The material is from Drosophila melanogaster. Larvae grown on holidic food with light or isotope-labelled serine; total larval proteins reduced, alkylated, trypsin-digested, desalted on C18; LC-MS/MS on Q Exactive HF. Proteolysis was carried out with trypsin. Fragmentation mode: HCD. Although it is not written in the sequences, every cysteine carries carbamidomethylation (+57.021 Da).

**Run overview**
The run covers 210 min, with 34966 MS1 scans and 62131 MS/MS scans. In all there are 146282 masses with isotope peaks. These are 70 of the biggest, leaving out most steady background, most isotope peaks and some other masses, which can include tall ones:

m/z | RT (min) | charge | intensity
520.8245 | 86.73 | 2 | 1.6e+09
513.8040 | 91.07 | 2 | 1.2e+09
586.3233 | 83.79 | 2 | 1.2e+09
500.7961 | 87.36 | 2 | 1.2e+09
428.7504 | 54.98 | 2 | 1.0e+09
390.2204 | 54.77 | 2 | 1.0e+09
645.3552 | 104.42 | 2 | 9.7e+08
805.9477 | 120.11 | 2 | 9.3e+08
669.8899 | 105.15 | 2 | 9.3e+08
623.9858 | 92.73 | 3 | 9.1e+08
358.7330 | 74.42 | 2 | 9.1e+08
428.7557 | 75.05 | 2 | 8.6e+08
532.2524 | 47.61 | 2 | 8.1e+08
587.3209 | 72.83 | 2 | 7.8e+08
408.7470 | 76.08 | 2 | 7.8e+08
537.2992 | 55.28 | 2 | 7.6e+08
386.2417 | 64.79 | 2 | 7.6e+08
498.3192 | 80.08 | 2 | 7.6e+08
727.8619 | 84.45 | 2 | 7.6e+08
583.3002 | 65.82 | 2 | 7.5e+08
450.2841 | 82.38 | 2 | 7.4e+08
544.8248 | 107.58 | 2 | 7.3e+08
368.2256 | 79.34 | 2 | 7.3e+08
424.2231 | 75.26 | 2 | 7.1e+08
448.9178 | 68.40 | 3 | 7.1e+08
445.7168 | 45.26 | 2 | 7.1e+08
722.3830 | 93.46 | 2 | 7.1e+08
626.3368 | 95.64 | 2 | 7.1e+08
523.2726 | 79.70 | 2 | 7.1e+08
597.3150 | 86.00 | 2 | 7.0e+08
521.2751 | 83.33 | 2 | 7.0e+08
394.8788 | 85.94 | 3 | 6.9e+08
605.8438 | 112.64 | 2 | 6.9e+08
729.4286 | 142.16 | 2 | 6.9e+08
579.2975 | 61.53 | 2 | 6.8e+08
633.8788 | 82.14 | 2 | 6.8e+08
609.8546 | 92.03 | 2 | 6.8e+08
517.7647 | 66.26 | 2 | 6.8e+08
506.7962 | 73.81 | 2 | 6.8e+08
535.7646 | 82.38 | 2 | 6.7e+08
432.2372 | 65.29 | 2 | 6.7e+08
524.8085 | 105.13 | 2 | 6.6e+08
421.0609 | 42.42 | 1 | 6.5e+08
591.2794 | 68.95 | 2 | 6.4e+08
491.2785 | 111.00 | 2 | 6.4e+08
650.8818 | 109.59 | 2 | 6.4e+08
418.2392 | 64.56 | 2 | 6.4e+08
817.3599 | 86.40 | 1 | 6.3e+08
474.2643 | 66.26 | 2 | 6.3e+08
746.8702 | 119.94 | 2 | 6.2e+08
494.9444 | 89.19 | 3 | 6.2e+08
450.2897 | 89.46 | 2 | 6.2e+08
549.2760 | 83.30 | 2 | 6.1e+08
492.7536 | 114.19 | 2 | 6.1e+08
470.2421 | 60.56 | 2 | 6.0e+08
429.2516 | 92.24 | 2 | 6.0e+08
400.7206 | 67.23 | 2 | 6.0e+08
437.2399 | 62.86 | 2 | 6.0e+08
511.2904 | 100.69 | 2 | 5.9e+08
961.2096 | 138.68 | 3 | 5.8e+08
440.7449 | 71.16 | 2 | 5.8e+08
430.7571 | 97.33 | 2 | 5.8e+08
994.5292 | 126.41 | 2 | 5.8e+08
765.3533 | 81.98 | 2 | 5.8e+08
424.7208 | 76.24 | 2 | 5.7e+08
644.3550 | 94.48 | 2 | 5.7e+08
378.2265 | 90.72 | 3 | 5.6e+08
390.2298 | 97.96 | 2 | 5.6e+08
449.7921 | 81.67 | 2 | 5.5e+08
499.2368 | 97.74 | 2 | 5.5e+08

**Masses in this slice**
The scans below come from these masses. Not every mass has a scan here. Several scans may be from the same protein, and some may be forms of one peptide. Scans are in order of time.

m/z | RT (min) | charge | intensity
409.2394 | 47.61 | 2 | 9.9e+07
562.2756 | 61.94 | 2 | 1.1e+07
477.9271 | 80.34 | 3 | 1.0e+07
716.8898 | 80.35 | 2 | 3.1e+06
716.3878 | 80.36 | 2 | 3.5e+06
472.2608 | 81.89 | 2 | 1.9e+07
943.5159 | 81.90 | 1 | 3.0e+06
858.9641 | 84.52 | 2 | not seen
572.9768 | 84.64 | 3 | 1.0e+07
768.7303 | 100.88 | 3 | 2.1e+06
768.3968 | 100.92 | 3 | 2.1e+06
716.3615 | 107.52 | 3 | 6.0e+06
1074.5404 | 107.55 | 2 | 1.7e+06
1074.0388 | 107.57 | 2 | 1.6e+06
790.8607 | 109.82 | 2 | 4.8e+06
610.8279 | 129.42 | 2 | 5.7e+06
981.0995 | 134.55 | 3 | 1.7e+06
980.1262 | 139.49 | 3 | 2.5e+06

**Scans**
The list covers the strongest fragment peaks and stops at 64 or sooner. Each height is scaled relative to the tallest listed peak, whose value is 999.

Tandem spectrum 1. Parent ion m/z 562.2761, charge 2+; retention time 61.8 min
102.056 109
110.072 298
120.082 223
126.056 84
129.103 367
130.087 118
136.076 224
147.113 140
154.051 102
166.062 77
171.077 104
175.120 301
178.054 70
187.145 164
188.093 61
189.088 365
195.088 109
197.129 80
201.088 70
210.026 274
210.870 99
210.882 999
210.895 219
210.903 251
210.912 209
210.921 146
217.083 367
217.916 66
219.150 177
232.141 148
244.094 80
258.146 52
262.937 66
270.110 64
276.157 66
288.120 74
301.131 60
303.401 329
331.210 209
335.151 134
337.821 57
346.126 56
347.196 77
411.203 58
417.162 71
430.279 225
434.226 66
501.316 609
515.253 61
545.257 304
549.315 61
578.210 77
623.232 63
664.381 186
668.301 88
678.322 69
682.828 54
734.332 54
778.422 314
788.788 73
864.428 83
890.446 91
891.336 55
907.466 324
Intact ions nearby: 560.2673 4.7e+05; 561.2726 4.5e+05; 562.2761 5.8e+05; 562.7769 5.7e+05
Peptide call: SEENYAVVGR
Assignment confidence: 0.99
Source protein: LD37516p (Dmel\CG11771, Q9VC06)
Fragment ions: y1 at 175.120 | y2 at 232.141 | y3 at 331.210 | y4 at 430.279 | y5 at 501.316 | y6 at 664.381 | y7 at 778.422 | y8 at 907.466 | b2 at 217.083 | b3 at 346.126 | b5 at 623.232 | y8-NH3 at 890.446 | a2 at 189.088 | imm. E at 102.056 | imm. Y at 136.076

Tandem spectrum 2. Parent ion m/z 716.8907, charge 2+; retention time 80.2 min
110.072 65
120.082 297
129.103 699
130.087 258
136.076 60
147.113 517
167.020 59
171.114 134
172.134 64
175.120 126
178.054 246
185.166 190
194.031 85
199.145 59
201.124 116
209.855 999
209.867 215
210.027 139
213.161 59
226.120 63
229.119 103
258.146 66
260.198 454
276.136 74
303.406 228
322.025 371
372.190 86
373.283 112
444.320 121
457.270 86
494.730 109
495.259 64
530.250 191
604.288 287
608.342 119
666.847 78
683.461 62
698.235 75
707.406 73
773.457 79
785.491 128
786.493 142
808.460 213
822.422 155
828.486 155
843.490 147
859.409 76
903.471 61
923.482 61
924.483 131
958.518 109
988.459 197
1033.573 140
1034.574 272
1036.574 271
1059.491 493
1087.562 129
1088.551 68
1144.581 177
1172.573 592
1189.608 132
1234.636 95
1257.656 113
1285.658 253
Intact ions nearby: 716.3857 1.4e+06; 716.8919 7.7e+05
Peptide call: FQGRDPSAEALLK isolated at M+1
Assignment confidence: 0.99
Source protein: LD37516p (Dmel\CG11771, Q9VC06)
Fragment ions: y1 at 147.113 | y2 at 260.198 | y3 at 373.283 | y4 at 444.320 | y8 at 828.486 | b2 at 276.136 | b5 at 604.288 | b8 at 859.409 | b9 at 988.459 | b9(2+) at 494.730 | b10 at 1059.491 | b10(2+) at 530.250 | b11 at 1172.573 | b12 at 1285.658 | y1-H2O at 129.103 | y1-NH3 at 130.087 | a11 at 1144.581 | a12 at 1257.656 | imm. F at 120.082

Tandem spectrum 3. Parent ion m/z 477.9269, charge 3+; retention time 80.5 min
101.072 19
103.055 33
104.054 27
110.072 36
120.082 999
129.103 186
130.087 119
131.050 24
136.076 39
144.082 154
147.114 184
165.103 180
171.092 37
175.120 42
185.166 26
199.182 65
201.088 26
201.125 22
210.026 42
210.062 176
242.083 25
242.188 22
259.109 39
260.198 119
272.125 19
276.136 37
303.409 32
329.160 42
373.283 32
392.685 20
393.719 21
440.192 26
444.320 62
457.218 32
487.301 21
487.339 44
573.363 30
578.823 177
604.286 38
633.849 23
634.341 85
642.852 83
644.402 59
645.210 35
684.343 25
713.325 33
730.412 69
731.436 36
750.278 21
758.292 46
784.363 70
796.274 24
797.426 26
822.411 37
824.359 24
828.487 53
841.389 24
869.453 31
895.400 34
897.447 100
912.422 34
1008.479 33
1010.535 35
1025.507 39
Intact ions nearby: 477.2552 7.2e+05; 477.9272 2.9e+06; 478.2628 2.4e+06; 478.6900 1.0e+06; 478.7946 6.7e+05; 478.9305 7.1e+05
Peptide call: FQGRDPSAEALLK
Assignment confidence: 0.99
Source protein: LD37516p (Dmel\CG11771, Q9VC06)
Fragment ions: y1 at 147.114 | y2 at 260.198 | y3 at 373.283 | y4 at 444.320 | y5 at 573.363 | y6 at 644.402 | y7 at 731.436 | y8 at 828.487 | y11(2+) at 578.823 | y12(2+) at 642.852 | b2 at 276.136 | b5 at 604.286 | y1-H2O at 129.103 | y1-NH3 at 130.087 | y2-H2O at 242.188 | y12-H2O(2+) at 633.849 | y12-NH3(2+) at 634.341 | b2-NH3 at 259.109 | internal AE at 201.088 | internal AEA at 272.125 | internal GRD at 329.160 | internal QGRD at 457.218 | imm. Q at 101.072 | imm. F at 120.082

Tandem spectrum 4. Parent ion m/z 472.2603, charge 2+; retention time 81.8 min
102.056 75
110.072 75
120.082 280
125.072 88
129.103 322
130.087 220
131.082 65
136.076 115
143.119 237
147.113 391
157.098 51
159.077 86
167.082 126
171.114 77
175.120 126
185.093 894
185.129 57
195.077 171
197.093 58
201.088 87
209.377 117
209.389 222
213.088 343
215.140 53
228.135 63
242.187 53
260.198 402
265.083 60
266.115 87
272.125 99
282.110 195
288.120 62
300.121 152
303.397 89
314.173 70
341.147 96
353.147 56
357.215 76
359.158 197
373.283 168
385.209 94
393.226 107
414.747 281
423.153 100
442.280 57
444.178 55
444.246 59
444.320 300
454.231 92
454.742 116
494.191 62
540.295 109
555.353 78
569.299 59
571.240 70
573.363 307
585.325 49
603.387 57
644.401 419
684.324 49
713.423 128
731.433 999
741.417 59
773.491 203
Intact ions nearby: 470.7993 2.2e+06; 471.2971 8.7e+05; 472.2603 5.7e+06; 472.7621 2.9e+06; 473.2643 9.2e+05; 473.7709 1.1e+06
Against scan 3, the neutral mass is about 488.25 Da lighter. The peaks in common include that scan's y1, y2, y3, y4, y5, y6 and y7.
Peptide call: DPSAEALLK
Assignment confidence: 0.99
Source protein: LD37516p (Dmel\CG11771, Q9VC06)
Fragment ions: y1 at 147.113 | y2 at 260.198 | y3 at 373.283 | y4 at 444.320 | y5 at 573.363 | y6 at 644.401 | y7 at 731.433 | y8(2+) at 414.747 | b2 at 213.088 | b3 at 300.121 | b6 at 571.240 | b7 at 684.324 | y1-H2O at 129.103 | y1-NH3 at 130.087 | y2-H2O at 242.187 | y5-H2O at 555.353 | y7-H2O at 713.423 | y7-H2O(2+) at 357.215 | b2-H2O at 195.077 | b3-H2O at 282.110 | b4-H2O at 353.147 | a2 at 185.093 | a3 at 272.125 | internal SA-CO at 131.082 | internal SA at 159.077 | internal AL at 185.129 | internal AE at 201.088 | internal SAE at 288.120 | internal EAL at 314.173 | internal SAEA at 359.158 | internal AEAL at 385.209 | internal PSAEAL at 569.299 | imm. E at 102.056

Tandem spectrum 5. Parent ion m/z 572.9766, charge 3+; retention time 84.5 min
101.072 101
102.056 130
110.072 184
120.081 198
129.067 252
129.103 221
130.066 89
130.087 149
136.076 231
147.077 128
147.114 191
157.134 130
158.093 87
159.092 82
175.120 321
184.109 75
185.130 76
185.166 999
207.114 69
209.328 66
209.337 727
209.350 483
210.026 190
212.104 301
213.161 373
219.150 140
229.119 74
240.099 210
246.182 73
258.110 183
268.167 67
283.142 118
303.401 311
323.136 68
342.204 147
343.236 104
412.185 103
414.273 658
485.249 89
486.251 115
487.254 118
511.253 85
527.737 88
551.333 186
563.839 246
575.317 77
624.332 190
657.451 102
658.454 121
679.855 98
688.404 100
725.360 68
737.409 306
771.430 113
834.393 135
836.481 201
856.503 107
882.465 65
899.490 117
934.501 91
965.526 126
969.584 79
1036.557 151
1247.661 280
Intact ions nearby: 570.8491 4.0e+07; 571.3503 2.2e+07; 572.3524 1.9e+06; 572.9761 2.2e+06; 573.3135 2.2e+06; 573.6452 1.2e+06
Peptide call: IVEQPNAEVWHPAVK
Assignment confidence: 0.99
Source protein: LD37516p (Dmel\CG11771, Q9VC06)
Fragment ions: y1 at 147.114 | y2 at 246.182 | y4 at 414.273 | y5 at 551.333 | y6 at 737.409 | y7 at 836.481 | y8 at 965.526 | y9 at 1036.557 | y11 at 1247.661 | y11(2+) at 624.332 | b2 at 213.161 | b3 at 342.204 | y1-H2O at 129.103 | y1-NH3 at 130.087 | y12-NH3(2+) at 679.855 | a2 at 185.166 | internal PAV at 268.167 | internal PNA at 283.142 | internal PNAE at 412.185 | internal PNAEV at 511.253 | imm. Q at 101.072 | imm. E at 102.056 | imm. H at 110.072 | imm. W at 159.092

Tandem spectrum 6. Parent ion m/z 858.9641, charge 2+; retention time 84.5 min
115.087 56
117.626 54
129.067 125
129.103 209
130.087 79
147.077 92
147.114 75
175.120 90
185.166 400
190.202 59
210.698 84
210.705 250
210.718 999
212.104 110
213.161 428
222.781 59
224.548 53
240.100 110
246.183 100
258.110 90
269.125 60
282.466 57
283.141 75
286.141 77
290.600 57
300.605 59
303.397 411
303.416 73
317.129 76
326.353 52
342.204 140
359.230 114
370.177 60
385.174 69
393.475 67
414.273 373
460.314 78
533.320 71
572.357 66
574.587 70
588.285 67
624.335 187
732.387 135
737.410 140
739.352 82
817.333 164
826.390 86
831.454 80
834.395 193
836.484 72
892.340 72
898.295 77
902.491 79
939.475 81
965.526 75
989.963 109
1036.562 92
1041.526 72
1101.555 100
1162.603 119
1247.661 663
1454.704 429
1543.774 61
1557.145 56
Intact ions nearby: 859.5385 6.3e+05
The same neutral mass as scan 5, in a different charge state and at about the same time. The peaks in common include that scan's y2, y4, y6, y7, y8, y9, y11 and y11(2+).
Peptide call: IVEQPNAEVWHPAVK
Assignment confidence: 0.99
Source protein: LD37516p (Dmel\CG11771, Q9VC06)
Fragment ions: y1 at 147.114 | y2 at 246.183 | y4 at 414.273 | y6 at 737.410 | y7 at 836.484 | y8 at 965.526 | y9 at 1036.562 | y11 at 1247.661 | y11(2+) at 624.335 | b2 at 213.161 | b3 at 342.204 | y1-H2O at 129.103 | y1-NH3 at 130.087 | b13-NH3 at 1454.704 | a2 at 185.166 | internal PNA at 283.141

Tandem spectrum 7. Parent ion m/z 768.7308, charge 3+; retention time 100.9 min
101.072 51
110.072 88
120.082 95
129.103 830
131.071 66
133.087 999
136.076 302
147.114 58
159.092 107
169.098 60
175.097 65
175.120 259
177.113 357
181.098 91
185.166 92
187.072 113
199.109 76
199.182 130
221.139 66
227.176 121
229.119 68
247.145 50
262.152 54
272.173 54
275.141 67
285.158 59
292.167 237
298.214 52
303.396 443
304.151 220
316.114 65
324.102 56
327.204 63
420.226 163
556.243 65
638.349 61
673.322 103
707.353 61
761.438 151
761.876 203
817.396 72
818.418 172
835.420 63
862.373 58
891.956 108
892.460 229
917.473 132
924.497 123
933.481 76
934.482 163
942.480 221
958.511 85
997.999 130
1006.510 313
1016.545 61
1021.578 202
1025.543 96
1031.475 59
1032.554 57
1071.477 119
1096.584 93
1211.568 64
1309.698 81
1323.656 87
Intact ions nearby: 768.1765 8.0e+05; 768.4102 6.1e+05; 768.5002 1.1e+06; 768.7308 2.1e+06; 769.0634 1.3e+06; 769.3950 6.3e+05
Peptide call: YKQTFLSCGGSVPTAEVFRR isolated at M+1
Assignment confidence: 0.90
Source protein: LD37516p (Dmel\CG11771, Q9VC06)
Fragment ions: y1 at 175.120 | y12(2+) at 638.349 | y14(2+) at 761.876 | y15(2+) at 818.418 | y16(2+) at 891.956 | y17(2+) at 942.480 | y18(2+) at 1006.510 | b2 at 292.167 | b3 at 420.226 | y8-NH3 at 958.511 | y17-H2O(2+) at 933.481 | y18-NH3(2+) at 997.999 | b2-NH3 at 275.141 | imm. Q at 101.072 | imm. F at 120.082 | imm. Y at 136.076 | y16(2+) iso1 at 892.460

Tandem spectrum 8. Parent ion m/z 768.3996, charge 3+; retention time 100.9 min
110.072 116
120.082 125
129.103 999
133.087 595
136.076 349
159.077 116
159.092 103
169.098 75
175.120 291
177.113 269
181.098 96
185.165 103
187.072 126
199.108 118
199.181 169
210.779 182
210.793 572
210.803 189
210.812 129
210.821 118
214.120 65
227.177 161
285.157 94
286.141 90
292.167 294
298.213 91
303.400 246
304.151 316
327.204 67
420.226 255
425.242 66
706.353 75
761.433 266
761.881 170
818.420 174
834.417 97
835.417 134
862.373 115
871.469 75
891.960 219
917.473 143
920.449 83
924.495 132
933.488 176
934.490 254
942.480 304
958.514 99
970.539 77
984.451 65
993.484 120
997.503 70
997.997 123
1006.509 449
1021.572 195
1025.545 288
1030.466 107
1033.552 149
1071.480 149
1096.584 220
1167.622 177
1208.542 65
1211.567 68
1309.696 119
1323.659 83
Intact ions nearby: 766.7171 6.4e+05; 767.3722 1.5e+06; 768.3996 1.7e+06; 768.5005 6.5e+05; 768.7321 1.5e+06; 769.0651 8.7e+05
Peptide call: YKQTFLSCGGSVPTAEVFRR
Assignment confidence: 0.90
Source protein: LD37516p (Dmel\CG11771, Q9VC06)
Fragment ions: y1 at 175.120 | y14(2+) at 761.881 | y15(2+) at 818.420 | y16(2+) at 891.960 | y17(2+) at 942.480 | y18(2+) at 1006.509 | b2 at 292.167 | b3 at 420.226 | y8-NH3 at 958.514 | y18-H2O(2+) at 997.503 | y18-NH3(2+) at 997.997 | b11-H2O at 1211.567 | imm. F at 120.082 | imm. Y at 136.076

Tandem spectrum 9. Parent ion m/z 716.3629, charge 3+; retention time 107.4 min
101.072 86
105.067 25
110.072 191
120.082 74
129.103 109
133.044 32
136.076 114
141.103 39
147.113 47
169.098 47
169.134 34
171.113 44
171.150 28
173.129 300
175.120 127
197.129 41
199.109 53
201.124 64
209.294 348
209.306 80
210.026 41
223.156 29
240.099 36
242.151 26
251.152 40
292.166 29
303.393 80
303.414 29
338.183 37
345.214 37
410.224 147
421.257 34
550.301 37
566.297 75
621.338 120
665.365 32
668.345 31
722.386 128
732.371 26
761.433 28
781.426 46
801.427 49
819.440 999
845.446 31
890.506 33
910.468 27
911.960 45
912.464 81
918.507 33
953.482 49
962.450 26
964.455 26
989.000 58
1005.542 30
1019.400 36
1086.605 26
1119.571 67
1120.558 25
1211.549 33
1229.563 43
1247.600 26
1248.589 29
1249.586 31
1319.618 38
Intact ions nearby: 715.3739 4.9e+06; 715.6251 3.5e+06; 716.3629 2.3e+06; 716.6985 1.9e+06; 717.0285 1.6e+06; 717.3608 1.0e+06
Peptide call: YKQTFLSCGGSVPTAEVFR
Assignment confidence: 0.99
Source protein: LD37516p (Dmel\CG11771, Q9VC06)
Fragment ions: y1 at 175.120 | y3 at 421.257 | y4 at 550.301 | y5 at 621.338 | y6 at 722.386 | y7 at 819.440 | y7(2+) at 410.224 | y8 at 918.507 | y9 at 1005.542 | b2 at 292.166 | b5 at 668.345 | b6 at 781.426 | b11 at 1229.563 | y7-H2O at 801.427 | b11-H2O at 1211.549 | internal VP-CO at 169.134 | internal PT-CO at 171.113 | internal LS-CO at 173.129 | internal VP at 197.129 | internal PT at 199.109 | internal LS at 201.124 | imm. Q at 101.072 | imm. F at 120.082 | imm. C(cam) at 133.044 | imm. Y at 136.076

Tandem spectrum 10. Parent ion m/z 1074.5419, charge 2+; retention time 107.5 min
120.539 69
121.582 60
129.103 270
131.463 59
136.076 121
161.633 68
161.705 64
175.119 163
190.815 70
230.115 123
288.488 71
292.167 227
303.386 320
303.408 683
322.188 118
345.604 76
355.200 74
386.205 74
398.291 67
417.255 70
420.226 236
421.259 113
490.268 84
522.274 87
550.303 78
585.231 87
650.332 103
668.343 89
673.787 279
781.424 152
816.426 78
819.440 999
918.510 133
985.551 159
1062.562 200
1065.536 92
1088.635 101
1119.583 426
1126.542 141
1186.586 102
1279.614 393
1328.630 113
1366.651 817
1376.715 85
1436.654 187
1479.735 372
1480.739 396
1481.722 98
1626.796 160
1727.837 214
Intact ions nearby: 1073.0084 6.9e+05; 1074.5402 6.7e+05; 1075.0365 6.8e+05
Peptide call: YKQTFLSCGGSVPTAEVFR isolated at M+1
Assignment confidence: 0.99
Source protein: LD37516p (Dmel\CG11771, Q9VC06)
Fragment ions: y1 at 175.119 | y2 at 322.188 | y3 at 421.259 | y4 at 550.303 | y7 at 819.440 | y8 at 918.510 | y10 at 1062.562 | y11 at 1119.583 | y12 at 1279.614 | y13 at 1366.651 | y14 at 1479.735 | y15 at 1626.796 | y16 at 1727.837 | b2 at 292.167 | b3 at 420.226 | b5 at 668.343 | b6 at 781.424 | b12 at 1328.630 | b5-H2O at 650.332 | precursor-NH3(2+) at 1065.536 | internal QT at 230.115 | internal QTFL at 490.268 | imm. Y at 136.076 | y14 iso1 at 1480.739

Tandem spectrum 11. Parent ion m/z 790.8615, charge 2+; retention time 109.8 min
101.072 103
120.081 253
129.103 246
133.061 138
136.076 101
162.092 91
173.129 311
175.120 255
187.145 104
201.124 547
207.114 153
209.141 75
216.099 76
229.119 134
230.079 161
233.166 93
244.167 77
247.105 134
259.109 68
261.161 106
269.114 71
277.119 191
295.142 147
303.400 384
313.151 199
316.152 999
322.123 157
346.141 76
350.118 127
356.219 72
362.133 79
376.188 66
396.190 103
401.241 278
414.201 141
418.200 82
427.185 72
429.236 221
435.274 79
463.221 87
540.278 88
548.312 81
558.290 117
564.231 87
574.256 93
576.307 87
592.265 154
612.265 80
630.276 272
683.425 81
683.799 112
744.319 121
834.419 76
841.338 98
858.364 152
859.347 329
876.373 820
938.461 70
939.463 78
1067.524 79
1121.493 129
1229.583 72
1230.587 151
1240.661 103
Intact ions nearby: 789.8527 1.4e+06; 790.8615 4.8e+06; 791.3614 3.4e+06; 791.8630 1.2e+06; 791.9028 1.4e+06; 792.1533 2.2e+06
Peptide call: SLDIFEPSQTTDNN
Assignment confidence: 0.99
Source protein: LD37516p (Dmel\CG11771, Q9VC06)
Fragment ions: y1 at 133.061 | y2 at 247.105 | y3 at 362.133 | y5 at 564.231 | y8 at 876.373 | b2 at 201.124 | b3 at 316.152 | b4 at 429.236 | b5 at 576.307 | y2-NH3 at 230.079 | y8-H2O at 858.364 | y8-NH3 at 859.347 | b5-H2O at 558.290 | a2 at 173.129 | a4 at 401.241 | a5 at 548.312 | internal SQ at 216.099 | internal LD at 229.119 | internal IF-CO at 233.166 | internal FE-H2O at 259.109 | internal IF at 261.161 | internal FE at 277.119 | internal PSQ-H2O at 295.142 | internal PSQ at 313.151 | internal DIF at 376.188 | internal PSQT at 414.201 | internal PSQTTD at 630.276 | imm. Q at 101.072 | imm. F at 120.081

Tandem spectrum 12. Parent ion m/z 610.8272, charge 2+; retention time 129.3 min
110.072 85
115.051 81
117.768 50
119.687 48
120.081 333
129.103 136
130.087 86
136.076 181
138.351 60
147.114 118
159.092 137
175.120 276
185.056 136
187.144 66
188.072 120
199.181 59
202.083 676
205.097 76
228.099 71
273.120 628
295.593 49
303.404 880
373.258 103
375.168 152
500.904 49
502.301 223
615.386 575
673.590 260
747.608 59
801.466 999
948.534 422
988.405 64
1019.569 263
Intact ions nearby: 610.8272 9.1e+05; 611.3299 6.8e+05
Peptide call: SNAFWLEVVR
Assignment confidence: 0.99
Source protein: LD37516p (Dmel\CG11771, Q9VC06)
Fragment ions: y1 at 175.120 | y3 at 373.258 | y4 at 502.301 | y5 at 615.386 | y6 at 801.466 | y7 at 948.534 | y8 at 1019.569 | b2 at 202.083 | b3 at 273.120 | b2-NH3 at 185.056 | imm. F at 120.081 | imm. W at 159.092

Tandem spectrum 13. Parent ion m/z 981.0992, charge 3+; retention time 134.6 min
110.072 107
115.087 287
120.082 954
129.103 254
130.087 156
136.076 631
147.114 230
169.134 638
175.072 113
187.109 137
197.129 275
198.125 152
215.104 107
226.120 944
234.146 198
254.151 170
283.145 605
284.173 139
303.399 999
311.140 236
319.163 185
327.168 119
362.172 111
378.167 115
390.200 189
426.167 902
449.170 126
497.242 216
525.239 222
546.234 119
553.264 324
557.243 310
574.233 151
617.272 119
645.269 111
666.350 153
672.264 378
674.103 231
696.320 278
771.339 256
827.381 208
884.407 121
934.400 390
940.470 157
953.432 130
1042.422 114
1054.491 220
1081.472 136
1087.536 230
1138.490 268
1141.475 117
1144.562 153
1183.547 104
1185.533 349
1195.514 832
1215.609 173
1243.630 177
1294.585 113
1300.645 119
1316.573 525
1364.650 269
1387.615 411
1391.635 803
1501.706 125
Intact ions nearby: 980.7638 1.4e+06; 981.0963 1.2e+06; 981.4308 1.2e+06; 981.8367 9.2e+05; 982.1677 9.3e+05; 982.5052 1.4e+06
Peptide call: FYDVFDADSVNSSTPVGGFYVDCYSK isolated at M+2
Assignment confidence: 0.60
Could also be: FYDVFDADSVN(deam)SSTPVGGFYVDCYSK isolated at M+1 (0.40)
Source protein: LD37516p (Dmel\CG11771, Q9VC06)
Fragment ions for the first candidate: y1 at 147.114 | y2 at 234.146 | y4 at 557.243 | y5 at 672.264 | y6 at 771.339 | y7 at 934.400 | y8 at 1081.472 | y9 at 1138.490 | y10 at 1195.514 | y11 at 1294.585 | y12 at 1391.635 | y12(2+) at 696.320 | b2 at 311.140 | b3 at 426.167 | b4 at 525.239 | y1-H2O at 129.103 | y1-NH3 at 130.087 | y25-H2O(2+) at 1387.615 | b9-H2O at 1042.422 | a2 at 283.145 | a4 at 497.242 | internal PV-CO at 169.134 | internal SS at 175.072 | internal SV at 187.109 | internal PV at 197.129 | internal DV at 215.104 | internal PVG at 254.151 | internal DVF at 362.172 | internal YDV at 378.167 | internal FDAD at 449.170 | imm. F at 120.082 | imm. Y at 136.076

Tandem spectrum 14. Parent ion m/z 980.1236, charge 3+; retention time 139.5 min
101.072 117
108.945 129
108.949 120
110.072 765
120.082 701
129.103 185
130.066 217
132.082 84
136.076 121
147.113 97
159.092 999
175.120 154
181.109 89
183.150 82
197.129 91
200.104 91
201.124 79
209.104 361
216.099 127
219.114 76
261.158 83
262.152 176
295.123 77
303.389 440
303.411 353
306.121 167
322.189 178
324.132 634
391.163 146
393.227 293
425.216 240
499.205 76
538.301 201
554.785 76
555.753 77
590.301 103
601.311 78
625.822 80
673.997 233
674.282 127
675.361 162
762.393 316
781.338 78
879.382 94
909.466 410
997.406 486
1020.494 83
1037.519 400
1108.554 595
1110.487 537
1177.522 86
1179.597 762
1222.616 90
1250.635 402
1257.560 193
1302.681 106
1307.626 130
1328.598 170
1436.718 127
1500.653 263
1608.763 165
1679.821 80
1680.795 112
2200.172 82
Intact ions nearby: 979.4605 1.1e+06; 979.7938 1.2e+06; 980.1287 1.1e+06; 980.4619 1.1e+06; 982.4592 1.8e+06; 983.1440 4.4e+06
Peptide call: DAHPCSLTDIFAGDWAAAQFSHLYSR isolated at M+2
Assignment confidence: 0.99
Source protein: LD37516p (Dmel\CG11771, Q9VC06)
Fragment ions: y1 at 175.120 | y2 at 262.152 | y3 at 425.216 | y4 at 538.301 | y5 at 675.361 | y6 at 762.393 | y7 at 909.466 | y8 at 1037.519 | y9 at 1108.554 | y9(2+) at 554.785 | y10 at 1179.597 | y10(2+) at 590.301 | y11 at 1250.635 | y11(2+) at 625.822 | y12 at 1436.718 | y14 at 1608.763 | y15 at 1679.821 | b3 at 324.132 | b7 at 781.338 | b9 at 997.406 | b9(2+) at 499.205 | b10 at 1110.487 | b10(2+) at 555.753 | b11 at 1257.560 | b12 at 1328.598 | b14 at 1500.653 | b16(2+) at 879.382 | y8-NH3 at 1020.494 | b3-H2O at 306.121 | internal AH-CO at 181.109 | internal AQ at 200.104 | internal SL at 201.124 | internal AH at 209.104 | internal FA at 219.114 | internal FAGD at 391.163 | internal PCSLTD at 674.282 | imm. Q at 101.072 | imm. H at 110.072 | imm. F at 120.082 | imm. Y at 136.076 | imm. W at 159.092

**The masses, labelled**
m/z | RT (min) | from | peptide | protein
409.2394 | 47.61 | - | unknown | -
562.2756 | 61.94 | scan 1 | SEENYAVVGR | LD37516p (Q9VC06)
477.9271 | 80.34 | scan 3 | FQGRDPSAEALLK | LD37516p (Q9VC06)
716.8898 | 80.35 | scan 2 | FQGRDPSAEALLK isolated at M+1 | LD37516p (Q9VC06)
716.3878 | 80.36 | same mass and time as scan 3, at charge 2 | FQGRDPSAEALLK | LD37516p (Q9VC06)
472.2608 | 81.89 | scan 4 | DPSAEALLK | LD37516p (Q9VC06)
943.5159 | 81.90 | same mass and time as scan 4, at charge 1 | DPSAEALLK | LD37516p (Q9VC06)
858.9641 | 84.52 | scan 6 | IVEQPNAEVWHPAVK | LD37516p (Q9VC06)
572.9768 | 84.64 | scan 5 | IVEQPNAEVWHPAVK | LD37516p (Q9VC06)
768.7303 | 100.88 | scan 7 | YKQTFLSCGGSVPTAEVFRR isolated at M+1 | LD37516p (Q9VC06)
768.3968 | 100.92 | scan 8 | YKQTFLSCGGSVPTAEVFRR | LD37516p (Q9VC06)
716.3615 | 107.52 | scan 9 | YKQTFLSCGGSVPTAEVFR | LD37516p (Q9VC06)
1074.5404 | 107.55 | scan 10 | YKQTFLSCGGSVPTAEVFR isolated at M+1 | LD37516p (Q9VC06)
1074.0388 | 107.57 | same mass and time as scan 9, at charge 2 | YKQTFLSCGGSVPTAEVFR | LD37516p (Q9VC06)
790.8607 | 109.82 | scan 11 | SLDIFEPSQTTDNN | LD37516p (Q9VC06)
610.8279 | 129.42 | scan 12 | SNAFWLEVVR | LD37516p (Q9VC06)
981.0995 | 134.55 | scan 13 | FYDVFDADSVNSSTPVGGFYVDCYSK isolated at M+2 (uncertain) | LD37516p (Q9VC06)
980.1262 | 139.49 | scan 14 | DAHPCSLTDIFAGDWAAAQFSHLYSR isolated at M+2 | LD37516p (Q9VC06)

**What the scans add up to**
- Scans 1, 2, 3, 4, 5, 6, 7, 8, 9, 10, 11, 12, 13 and 14: 10 peptides of LD37516p (Dmel\CG11771, Q9VC06). These scans cover residues 418-458, 609-618, 633-658, 673-682 and 684-730 of its 730 residues.